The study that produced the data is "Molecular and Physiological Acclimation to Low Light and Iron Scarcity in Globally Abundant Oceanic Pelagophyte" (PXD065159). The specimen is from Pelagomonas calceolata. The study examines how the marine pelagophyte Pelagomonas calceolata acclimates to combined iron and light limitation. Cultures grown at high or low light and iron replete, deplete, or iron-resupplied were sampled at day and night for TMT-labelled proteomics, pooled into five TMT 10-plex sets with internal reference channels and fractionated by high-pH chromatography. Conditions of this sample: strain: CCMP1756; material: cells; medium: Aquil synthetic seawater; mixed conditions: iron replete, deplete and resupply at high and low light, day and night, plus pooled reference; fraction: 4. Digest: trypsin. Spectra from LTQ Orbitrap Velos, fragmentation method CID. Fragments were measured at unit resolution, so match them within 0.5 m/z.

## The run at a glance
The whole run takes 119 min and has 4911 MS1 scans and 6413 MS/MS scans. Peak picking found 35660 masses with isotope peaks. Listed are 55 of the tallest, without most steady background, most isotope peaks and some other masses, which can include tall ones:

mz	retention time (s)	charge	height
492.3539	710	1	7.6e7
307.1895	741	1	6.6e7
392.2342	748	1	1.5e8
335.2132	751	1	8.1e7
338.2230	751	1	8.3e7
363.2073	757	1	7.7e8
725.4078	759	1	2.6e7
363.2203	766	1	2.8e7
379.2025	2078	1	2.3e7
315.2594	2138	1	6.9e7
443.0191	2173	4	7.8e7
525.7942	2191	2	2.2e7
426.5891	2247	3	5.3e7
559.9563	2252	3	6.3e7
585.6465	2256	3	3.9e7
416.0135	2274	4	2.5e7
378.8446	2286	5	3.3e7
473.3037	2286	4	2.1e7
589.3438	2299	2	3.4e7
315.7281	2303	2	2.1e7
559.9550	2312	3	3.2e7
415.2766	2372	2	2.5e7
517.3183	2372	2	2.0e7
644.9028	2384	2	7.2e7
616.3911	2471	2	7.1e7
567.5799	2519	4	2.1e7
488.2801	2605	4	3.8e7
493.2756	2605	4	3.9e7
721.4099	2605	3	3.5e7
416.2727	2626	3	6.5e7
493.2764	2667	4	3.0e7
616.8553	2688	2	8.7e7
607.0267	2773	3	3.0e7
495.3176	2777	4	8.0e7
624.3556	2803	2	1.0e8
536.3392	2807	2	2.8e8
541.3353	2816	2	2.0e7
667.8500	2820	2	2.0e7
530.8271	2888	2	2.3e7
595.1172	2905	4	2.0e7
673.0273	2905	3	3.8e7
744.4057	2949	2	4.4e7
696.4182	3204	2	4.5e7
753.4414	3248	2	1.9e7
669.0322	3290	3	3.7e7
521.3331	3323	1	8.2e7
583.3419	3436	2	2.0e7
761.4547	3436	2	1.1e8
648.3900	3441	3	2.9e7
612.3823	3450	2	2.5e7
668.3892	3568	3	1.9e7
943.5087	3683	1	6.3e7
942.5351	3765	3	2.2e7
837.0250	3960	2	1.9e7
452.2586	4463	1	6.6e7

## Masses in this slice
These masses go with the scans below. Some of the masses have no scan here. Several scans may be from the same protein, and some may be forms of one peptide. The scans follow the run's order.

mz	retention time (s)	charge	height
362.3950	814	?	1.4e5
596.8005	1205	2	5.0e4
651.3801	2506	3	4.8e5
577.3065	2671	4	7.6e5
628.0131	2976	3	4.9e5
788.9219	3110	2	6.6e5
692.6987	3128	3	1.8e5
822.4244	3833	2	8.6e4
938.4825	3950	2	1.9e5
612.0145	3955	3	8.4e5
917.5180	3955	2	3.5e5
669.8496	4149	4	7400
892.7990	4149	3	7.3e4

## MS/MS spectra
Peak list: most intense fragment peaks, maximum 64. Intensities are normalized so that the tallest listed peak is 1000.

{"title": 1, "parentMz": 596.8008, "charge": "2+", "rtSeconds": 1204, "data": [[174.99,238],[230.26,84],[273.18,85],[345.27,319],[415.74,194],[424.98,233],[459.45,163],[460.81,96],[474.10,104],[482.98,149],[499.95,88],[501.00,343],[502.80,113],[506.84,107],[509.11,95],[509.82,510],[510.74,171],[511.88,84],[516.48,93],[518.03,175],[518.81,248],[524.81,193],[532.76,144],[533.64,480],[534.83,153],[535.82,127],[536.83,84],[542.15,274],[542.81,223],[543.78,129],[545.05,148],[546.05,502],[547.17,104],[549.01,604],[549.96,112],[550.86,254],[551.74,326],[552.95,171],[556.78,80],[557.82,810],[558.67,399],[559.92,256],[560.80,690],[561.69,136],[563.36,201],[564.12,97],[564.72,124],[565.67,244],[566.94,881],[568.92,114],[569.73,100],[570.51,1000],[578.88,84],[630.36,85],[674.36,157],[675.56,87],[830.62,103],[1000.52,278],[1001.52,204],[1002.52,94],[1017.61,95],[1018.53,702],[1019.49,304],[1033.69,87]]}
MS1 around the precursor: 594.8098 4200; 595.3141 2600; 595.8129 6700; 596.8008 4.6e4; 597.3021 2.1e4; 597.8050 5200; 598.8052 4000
What it could be: not identified

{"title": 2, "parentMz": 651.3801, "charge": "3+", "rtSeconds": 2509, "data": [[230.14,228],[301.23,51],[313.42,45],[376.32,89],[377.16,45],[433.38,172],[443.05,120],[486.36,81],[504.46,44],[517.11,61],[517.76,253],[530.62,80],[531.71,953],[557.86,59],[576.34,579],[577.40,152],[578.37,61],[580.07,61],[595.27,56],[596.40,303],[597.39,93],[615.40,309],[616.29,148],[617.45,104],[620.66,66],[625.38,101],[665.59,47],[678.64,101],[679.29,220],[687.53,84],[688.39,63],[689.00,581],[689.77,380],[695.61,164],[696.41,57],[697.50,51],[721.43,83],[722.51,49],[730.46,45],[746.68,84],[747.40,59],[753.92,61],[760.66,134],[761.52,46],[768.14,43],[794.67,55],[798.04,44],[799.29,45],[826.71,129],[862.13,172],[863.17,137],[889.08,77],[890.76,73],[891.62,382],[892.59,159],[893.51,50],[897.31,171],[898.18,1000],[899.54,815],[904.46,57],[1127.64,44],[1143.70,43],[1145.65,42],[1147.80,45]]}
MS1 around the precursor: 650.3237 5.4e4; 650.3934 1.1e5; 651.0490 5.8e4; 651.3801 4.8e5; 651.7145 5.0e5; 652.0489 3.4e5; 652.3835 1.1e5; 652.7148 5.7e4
What it could be:
1) [TMT6plex]-AC[Carbamidomethyl]DAGK[TMT6plex]PVVYGK[TMT6plex], 0.99
From: 3'(2'),5'-bisphosphate nucleotidase 1 (PECAL_2P20630, A0A8J2WUM7)
Assigned peaks: 531.71 b6^2, 689.00 y9^2, 576.34 b3, 891.62 y6, 596.40 y3, 679.29 b9^2, 433.38 y2, 695.61 y4, 892.59 y6 13C, 577.40 b3 13C, 760.66 b10^2, 826.71 y11^2, 625.38 y7^2, 597.39 y3 13C, 376.32 y1, 746.68 y10^2, 580.07 b7^2, 794.67 y5, 301.23 b1

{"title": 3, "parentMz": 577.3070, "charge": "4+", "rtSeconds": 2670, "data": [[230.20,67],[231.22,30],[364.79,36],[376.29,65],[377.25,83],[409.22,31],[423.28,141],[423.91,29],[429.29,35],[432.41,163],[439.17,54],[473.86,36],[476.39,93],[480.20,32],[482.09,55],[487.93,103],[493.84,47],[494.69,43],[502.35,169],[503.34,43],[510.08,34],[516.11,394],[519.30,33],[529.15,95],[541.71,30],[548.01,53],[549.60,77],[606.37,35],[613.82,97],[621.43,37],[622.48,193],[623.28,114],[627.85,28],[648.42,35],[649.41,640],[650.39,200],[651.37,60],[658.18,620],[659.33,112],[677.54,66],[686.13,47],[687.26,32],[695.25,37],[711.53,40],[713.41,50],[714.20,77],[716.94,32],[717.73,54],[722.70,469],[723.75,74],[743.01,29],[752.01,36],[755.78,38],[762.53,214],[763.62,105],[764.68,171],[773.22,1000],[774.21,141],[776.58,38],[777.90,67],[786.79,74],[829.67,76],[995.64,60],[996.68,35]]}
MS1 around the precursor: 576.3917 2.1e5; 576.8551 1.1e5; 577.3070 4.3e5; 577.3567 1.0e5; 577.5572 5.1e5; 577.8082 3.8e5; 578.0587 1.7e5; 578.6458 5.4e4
What it could be:
1) [TMT6plex]-ASGGFITEAQEEEIRQRR, 0.99
From: Uncharacterized protein (PCAL00307_LOCUS14305, A0A7S3ZZD4)
Assigned peaks: 773.22 y12^2, 649.41 b5, 658.18 y10^2, 722.70 y11^2, 762.53 b6, 650.39 b5 13C, 622.48 y9^2, 502.35 b4, 432.41 b7^2, 763.62 b6 13C, 613.82 y9-NH3^2 or y9-H2O^2, 829.67 y13^2, 503.34 b4 13C

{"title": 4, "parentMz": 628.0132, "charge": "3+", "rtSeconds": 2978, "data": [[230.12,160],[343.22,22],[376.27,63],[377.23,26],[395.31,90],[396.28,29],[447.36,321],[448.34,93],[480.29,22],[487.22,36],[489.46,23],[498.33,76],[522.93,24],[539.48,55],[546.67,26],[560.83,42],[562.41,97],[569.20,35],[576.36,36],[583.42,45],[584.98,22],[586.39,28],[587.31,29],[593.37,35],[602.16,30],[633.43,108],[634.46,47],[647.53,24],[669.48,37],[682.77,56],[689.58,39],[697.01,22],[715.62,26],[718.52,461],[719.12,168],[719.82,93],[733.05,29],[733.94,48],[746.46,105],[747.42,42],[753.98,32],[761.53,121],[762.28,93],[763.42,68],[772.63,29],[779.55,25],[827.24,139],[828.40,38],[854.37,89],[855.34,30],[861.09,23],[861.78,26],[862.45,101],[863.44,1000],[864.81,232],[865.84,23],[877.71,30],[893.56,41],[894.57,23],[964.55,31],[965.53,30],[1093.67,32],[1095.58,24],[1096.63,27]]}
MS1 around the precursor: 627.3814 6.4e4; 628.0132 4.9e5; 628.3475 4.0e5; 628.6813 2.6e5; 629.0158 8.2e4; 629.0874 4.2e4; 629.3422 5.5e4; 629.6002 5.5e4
What it could be:
1) [TMT6plex]-MGSAGLFAERADAK[TMT6plex], 0.99
From: Uncharacterized protein (PCAL00307_LOCUS14305, A0A7S3ZZD4)
Assigned peaks: 718.52 b12^2, 447.36 y2, 761.53 y13^2, 633.43 y4, 746.46 b6, 562.41 y3, 448.34 y2 13C, 395.31 y5^2, 376.27 y1, 634.46 y4 13C, 747.42 b6 13C, 893.56 b7, 689.58 y11^2, 576.36 b4, 1093.67 b9, 753.98 b13^2, 964.55 b8, 733.05 y12^2, 894.57 b7 13C

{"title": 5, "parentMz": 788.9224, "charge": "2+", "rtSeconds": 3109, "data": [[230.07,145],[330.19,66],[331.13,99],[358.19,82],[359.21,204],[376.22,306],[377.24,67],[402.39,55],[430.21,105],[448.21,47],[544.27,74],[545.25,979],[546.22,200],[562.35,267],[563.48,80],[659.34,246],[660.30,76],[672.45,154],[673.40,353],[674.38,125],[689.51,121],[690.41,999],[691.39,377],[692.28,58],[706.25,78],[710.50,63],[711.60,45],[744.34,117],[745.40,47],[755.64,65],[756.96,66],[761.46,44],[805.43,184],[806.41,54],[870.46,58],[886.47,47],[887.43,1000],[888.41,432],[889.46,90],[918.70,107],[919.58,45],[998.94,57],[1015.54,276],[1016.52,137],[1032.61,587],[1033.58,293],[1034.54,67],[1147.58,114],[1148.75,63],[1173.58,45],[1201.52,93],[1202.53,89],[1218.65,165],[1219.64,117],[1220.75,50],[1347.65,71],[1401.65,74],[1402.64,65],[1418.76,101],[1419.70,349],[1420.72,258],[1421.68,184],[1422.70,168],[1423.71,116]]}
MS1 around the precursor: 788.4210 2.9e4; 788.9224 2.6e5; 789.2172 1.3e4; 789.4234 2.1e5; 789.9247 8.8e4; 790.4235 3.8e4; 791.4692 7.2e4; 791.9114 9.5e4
What it could be:
1) [TMT6plex]-EADNLDQWK[TMT6plex], 0.99
From: Uncharacterized protein (PCAL00307_LOCUS14305, A0A7S3ZZD4)
Assigned peaks: 887.43 b6, 690.41 y3, 545.25 b3, 1032.61 y6, 888.41 b6 13C, 691.39 y3 13C, 673.40 y3-NH3, 376.22 y1, 1033.58 y6 13C, 1015.54 b7 or y6-NH3, 562.35 y2, 659.34 b4, 359.21 b1, 546.22 b3 13C, 805.43 y4, 1218.65 y8, 672.45 y3-H2O, 674.38 y3-NH3 13C, 1219.64 y8 13C, 1147.58 y7, 918.70 y5, 430.21 b2, 331.13 a1, 1201.52 b8, 1202.53 b8 13C, 358.19 y1-H2O, 563.48 y2 13C, 660.30 b4 13C, 544.27 y2-H2O, 377.24 y1 13C, 1148.75 y7 13C, 870.46 b6-NH3, 402.39 a2, 806.41 y4 13C, 1173.58 a8, 919.58 y5 13C

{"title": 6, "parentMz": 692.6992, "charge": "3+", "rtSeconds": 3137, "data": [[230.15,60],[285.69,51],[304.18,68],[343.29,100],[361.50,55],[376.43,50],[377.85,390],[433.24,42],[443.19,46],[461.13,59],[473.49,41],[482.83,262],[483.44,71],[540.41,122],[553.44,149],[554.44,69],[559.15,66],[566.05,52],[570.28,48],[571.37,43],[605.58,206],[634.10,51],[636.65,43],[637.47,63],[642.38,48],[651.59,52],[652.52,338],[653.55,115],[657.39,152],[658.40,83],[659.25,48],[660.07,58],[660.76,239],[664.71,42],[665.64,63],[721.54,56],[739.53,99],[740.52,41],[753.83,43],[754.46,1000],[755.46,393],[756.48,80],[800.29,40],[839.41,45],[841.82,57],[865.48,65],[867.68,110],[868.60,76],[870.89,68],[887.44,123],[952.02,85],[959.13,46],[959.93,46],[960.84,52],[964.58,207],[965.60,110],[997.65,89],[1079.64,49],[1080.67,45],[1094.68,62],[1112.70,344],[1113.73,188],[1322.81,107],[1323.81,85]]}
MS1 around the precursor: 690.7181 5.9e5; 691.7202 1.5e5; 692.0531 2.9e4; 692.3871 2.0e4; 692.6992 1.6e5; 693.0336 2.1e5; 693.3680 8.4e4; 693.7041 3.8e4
What it could be:
1) [TMT6plex]-IPIVSEEDPIPSHEER, 0.99
From: 3'(2'),5'-bisphosphate nucleotidase 1 (PECAL_2P20630, A0A8J2WUM7)
Assigned peaks: 754.46 y6, 755.46 y6 13C, 377.85 y6^2, 1112.70 b8, 652.52 b4, 482.83 y8^2, 964.58 y8, 605.58 b9^2, 1113.73 b8 13C, 657.39 y5, 553.44 b3, 887.44 b14^2, 540.41 y9^2, 653.55 b4 13C, 965.60 y8 13C, 867.68 y15^2, 1322.81 b10, 343.29 b1, 739.53 b5, 997.65 b7, 1323.81 b10 13C, 658.40 y5 13C, 868.60 b6, 554.44 b3 13C, 304.18 y2, 1094.68 b8-H2O, 721.54 b5-H2O, 285.69 y4^2, 1079.64 y9, 570.28 y4, 433.24 y3, 740.52 b5 13C

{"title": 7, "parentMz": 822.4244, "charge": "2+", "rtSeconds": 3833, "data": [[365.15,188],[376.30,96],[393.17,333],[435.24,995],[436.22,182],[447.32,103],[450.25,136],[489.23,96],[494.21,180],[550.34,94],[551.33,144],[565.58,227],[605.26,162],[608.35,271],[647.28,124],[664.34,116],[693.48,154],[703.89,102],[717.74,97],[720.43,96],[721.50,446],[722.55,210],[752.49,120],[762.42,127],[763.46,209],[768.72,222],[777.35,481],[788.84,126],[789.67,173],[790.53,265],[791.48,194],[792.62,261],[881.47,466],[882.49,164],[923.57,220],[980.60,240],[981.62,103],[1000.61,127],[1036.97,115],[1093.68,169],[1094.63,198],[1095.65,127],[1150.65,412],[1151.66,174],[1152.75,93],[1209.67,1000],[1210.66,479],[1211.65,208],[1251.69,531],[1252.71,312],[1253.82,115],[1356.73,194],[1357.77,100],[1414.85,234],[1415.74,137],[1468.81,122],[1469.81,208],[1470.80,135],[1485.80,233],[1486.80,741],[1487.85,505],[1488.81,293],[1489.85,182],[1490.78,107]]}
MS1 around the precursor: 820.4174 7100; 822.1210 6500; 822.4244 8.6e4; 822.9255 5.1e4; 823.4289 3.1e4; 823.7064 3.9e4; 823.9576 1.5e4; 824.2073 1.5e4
What it could be:
1) [TMT6plex]-YTGGLC[Carbamidomethyl]VNDFLR, 0.99
From: Histidinol dehydrogenase (PECAL_1P14150, A0A8J2S6Y6)
Assigned peaks: 1209.67 b9, 435.24 y3, 1251.69 y11, 1210.66 b9 13C, 881.47 b6, 721.50 b5, 1150.65 y10, 393.17 b1, 1252.71 y11 13C, 608.35 b4, 980.60 b7, 923.57 y7, 722.55 b5 13C, 763.46 y6, 1469.81 b11, 1094.63 b8, 1356.73 b10, 436.22 y3 13C, 494.21 b2, 1151.66 y10 13C, 1093.68 y9, 882.49 b6 13C, 693.48 a5, 551.33 b3, 1470.80 b11 13C, 1095.65 b8 13C, 664.34 y5, 981.62 b7 13C, 1357.77 b10 13C, 550.34 y4

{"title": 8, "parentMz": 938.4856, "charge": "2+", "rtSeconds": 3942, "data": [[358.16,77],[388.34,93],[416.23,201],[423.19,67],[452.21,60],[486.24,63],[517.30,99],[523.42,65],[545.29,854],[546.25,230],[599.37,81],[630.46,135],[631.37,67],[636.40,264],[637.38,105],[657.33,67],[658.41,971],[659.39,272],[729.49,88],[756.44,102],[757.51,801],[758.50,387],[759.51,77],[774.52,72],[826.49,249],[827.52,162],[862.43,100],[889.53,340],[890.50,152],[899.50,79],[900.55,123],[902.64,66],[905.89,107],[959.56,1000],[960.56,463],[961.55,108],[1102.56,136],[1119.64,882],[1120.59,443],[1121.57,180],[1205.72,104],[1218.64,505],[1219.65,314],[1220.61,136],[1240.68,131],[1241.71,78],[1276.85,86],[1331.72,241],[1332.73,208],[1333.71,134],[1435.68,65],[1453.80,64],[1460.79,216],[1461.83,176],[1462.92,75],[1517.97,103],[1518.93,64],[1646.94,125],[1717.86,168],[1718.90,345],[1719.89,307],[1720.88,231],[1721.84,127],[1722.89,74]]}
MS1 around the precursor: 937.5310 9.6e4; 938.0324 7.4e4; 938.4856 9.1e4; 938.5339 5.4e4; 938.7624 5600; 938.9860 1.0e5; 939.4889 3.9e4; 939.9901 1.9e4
What it could be:
1) [TMT6plex]-WELVC[Carbamidomethyl]PPEIAYGGR, 0.99
From: peptidylprolyl isomerase (PECAL_4P12630, A0A8J2SJD6)
Assigned peaks: 959.56 y9, 658.41 b3, 1119.64 y10, 545.29 b2, 757.51 b4, 1218.64 y11, 960.56 y9 13C, 1120.59 y10 13C, 758.50 b4 13C, 889.53 a5, 1219.65 y11 13C, 659.39 b3 13C, 636.40 y6, 1331.72 y12, 546.25 b2 13C, 1460.79 y13, 1332.73 y12 13C, 416.23 b1, 1461.83 y13 13C, 1102.56 y10-NH3, 630.46 a3, 1240.68 b8, 637.38 y6 13C, 862.43 y8, 517.30 a2, 388.34 a1, 729.49 a4, 899.50 b5-H2O, 1241.71 b8 13C, 657.33 y12-H2O^2, 523.42 y5, 452.21 y4

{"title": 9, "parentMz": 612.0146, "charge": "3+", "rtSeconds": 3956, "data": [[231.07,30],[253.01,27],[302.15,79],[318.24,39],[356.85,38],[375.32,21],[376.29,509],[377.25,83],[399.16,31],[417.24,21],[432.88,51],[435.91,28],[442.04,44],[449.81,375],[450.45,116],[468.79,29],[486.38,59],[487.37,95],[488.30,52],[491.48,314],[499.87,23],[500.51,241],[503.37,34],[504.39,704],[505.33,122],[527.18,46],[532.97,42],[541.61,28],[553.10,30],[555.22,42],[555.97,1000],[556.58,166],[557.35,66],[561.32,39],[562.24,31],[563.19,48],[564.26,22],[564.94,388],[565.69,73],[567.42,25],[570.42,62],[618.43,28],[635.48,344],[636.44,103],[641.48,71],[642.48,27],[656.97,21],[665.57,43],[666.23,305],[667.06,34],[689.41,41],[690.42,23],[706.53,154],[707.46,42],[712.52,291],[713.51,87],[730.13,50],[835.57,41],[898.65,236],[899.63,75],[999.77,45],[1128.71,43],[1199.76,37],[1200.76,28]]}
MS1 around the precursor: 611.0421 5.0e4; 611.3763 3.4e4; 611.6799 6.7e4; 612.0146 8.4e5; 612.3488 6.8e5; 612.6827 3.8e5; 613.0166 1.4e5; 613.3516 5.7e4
What it could be:
1) [TMT6plex]-QVIAAWTEAMQK[TMT6plex], 0.99
From: peptidylprolyl isomerase (PECAL_4P12630, A0A8J2SJD6)
Assigned peaks: 555.97 b8-H2O^2, 504.39 y2, 376.29 y1, 564.94 b8^2, 449.81 b6^2, 635.48 y3, 491.48 b7-H2O^2, 666.23 b10^2, 712.52 b5, 500.51 b7^2, 898.65 b6, 706.53 y4, 505.33 y2 13C, 636.44 y3 13C, 487.37 y2-NH3, 713.51 b5 13C, 377.25 y1 13C, 899.63 b6 13C, 641.48 b4, 570.42 b3, 486.38 y2-H2O, 999.77 b7, 1128.71 b8, 707.46 y4 13C, 835.57 y5, 318.24 y3^2, 1199.76 b9, 468.79 y6^2, 1200.76 b9 13C, 618.43 y3-NH3, 642.48 b4 13C

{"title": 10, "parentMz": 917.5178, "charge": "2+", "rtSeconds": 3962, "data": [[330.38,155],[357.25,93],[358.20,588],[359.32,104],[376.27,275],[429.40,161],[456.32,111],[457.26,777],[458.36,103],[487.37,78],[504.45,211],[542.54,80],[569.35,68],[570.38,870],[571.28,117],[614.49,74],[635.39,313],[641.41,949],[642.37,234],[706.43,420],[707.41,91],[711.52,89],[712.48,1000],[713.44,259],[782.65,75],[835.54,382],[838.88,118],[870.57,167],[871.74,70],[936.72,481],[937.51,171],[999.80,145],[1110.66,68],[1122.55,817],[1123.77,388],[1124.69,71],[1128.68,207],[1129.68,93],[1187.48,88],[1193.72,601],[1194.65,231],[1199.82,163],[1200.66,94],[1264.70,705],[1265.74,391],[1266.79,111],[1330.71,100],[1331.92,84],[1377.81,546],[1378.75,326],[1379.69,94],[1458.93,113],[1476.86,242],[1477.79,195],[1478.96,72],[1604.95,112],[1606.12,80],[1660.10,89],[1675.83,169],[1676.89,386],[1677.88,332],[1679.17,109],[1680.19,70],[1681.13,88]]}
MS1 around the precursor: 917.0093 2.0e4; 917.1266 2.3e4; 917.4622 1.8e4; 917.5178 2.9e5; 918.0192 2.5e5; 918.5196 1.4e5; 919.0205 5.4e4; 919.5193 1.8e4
The same neutral mass as scan 9, at another charge and at about the same time. Shared peaks include that scan's b5, b8, b9, y1, y2, y3, y4 and y5.
What it could be:
1) [TMT6plex]-QVIAAWTEAMQK[TMT6plex], 0.99
From: peptidylprolyl isomerase (PECAL_4P12630, A0A8J2SJD6)
Assigned peaks: 712.48 b5, 641.41 b4, 570.38 b3, 1122.55 y7, 457.26 b2, 1264.70 y9, 1193.72 y8, 358.20 b1, 1377.81 y10, 936.72 y6, 706.43 y4, 1265.74 y9 13C, 835.54 y5, 1378.75 y10 13C, 635.39 y3, 376.27 y1, 713.44 b5 13C, 1476.86 y11, 642.37 b4 13C, 1194.65 y8 13C, 504.45 y2, 1128.68 b8, 1477.79 y11 13C, 870.57 a6, 1199.82 b9, 429.40 a2, 330.38 a1, 571.28 b3 13C, 1458.93 b11, 458.36 b2 13C, 1330.71 b10, 1200.66 b9 13C, 1129.68 b8 13C, 707.41 y4 13C, 542.54 a3, 487.37 y2-NH3, 1110.66 b8-H2O

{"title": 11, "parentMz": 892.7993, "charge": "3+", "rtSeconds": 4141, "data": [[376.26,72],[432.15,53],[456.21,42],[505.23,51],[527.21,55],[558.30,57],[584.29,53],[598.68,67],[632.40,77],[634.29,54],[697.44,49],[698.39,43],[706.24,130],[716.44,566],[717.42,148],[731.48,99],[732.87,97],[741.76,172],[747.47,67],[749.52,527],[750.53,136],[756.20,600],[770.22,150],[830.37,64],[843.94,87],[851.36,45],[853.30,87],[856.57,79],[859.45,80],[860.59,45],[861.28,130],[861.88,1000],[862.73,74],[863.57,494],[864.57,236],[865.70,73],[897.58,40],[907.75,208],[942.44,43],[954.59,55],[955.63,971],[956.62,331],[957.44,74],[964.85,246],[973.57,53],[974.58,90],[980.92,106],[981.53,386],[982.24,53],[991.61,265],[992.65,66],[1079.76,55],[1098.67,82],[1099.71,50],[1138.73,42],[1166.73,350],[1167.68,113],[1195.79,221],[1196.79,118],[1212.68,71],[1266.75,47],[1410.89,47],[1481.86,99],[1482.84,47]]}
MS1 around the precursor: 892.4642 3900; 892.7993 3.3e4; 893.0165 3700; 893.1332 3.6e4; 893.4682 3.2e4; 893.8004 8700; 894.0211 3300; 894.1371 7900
What it could be:
1) [TMT6plex]-AQESAPAAPNPFAGFQNPFEK[TMT6plex], 0.99
From: Uncharacterized protein (PCAL00307_LOCUS14305, A0A7S3ZZD4)
Assigned peaks: 861.88 y13^2, 955.63 b8, 756.20 y11^2, 716.44 b5, 749.52 y4, 863.57 y5, 1166.73 b10, 956.62 b8 13C, 991.61 y6, 964.85 b17^2, 864.57 y5 13C, 1195.79 y8, 907.75 b16^2, 741.76 b13^2, 770.22 b14^2, 717.42 b5 13C, 750.53 y4 13C, 706.24 b12^2, 1196.79 y8 13C, 1167.68 b10 13C, 980.92 y16^2, 731.48 y4-H2O, 1481.86 b13, 974.58 y6-NH3, 856.57 a7, 632.40 b11^2, 376.26 y1, 992.65 y6 13C, 558.30 b3, 973.57 y6-H2O, 1482.84 b13 13C, 1410.89 b12, 1266.75 y9, 1138.73 y7

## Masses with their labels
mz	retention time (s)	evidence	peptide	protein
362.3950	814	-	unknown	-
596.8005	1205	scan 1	unknown	-
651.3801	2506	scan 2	[TMT6plex]-AC[Carbamidomethyl]DAGK[TMT6plex]PVVYGK[TMT6plex]	3'(2'),5'-bisphosphate nucleotidase 1 (A0A8J2WUM7)
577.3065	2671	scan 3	[TMT6plex]-ASGGFITEAQEEEIRQRR	Uncharacterized protein (A0A7S3ZZD4)
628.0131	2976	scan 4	[TMT6plex]-MGSAGLFAERADAK[TMT6plex]	Uncharacterized protein (A0A7S3ZZD4)
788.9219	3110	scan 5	[TMT6plex]-EADNLDQWK[TMT6plex]	Uncharacterized protein (A0A7S3ZZD4)
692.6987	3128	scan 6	[TMT6plex]-IPIVSEEDPIPSHEER	3'(2'),5'-bisphosphate nucleotidase 1 (A0A8J2WUM7)
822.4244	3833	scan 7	[TMT6plex]-YTGGLC[Carbamidomethyl]VNDFLR	Histidinol dehydrogenase (A0A8J2S6Y6)
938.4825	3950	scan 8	[TMT6plex]-WELVC[Carbamidomethyl]PPEIAYGGR	peptidylprolyl isomerase (A0A8J2SJD6)
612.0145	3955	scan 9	[TMT6plex]-QVIAAWTEAMQK[TMT6plex]	peptidylprolyl isomerase (A0A8J2SJD6)
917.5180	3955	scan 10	[TMT6plex]-QVIAAWTEAMQK[TMT6plex]	peptidylprolyl isomerase (A0A8J2SJD6)
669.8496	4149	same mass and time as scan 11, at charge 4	[TMT6plex]-AQESAPAAPNPFAGFQNPFEK[TMT6plex]	Uncharacterized protein (A0A7S3ZZD4)
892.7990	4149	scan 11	[TMT6plex]-AQESAPAAPNPFAGFQNPFEK[TMT6plex]	Uncharacterized protein (A0A7S3ZZD4)

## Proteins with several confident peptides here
- Scans 2 and 6: 2 peptides of 3'(2'),5'-bisphosphate nucleotidase 1 (PECAL_2P20630, A0A8J2WUM7). These scans cover residues 81-96 and 265-276 of its 330 residues.
- Scans 3, 4, 5 and 11: 4 peptides of Uncharacterized protein (PCAL00307_LOCUS14305, A0A7S3ZZD4). These scans cover residues 113-130, 148-156, 180-193 and 216-236 of its 294 residues.
- Scans 8, 9 and 10: 2 peptides of peptidylprolyl isomerase (PECAL_4P12630, A0A8J2SJD6). These scans cover residues 99-110 and 117-130 of its 158 residues.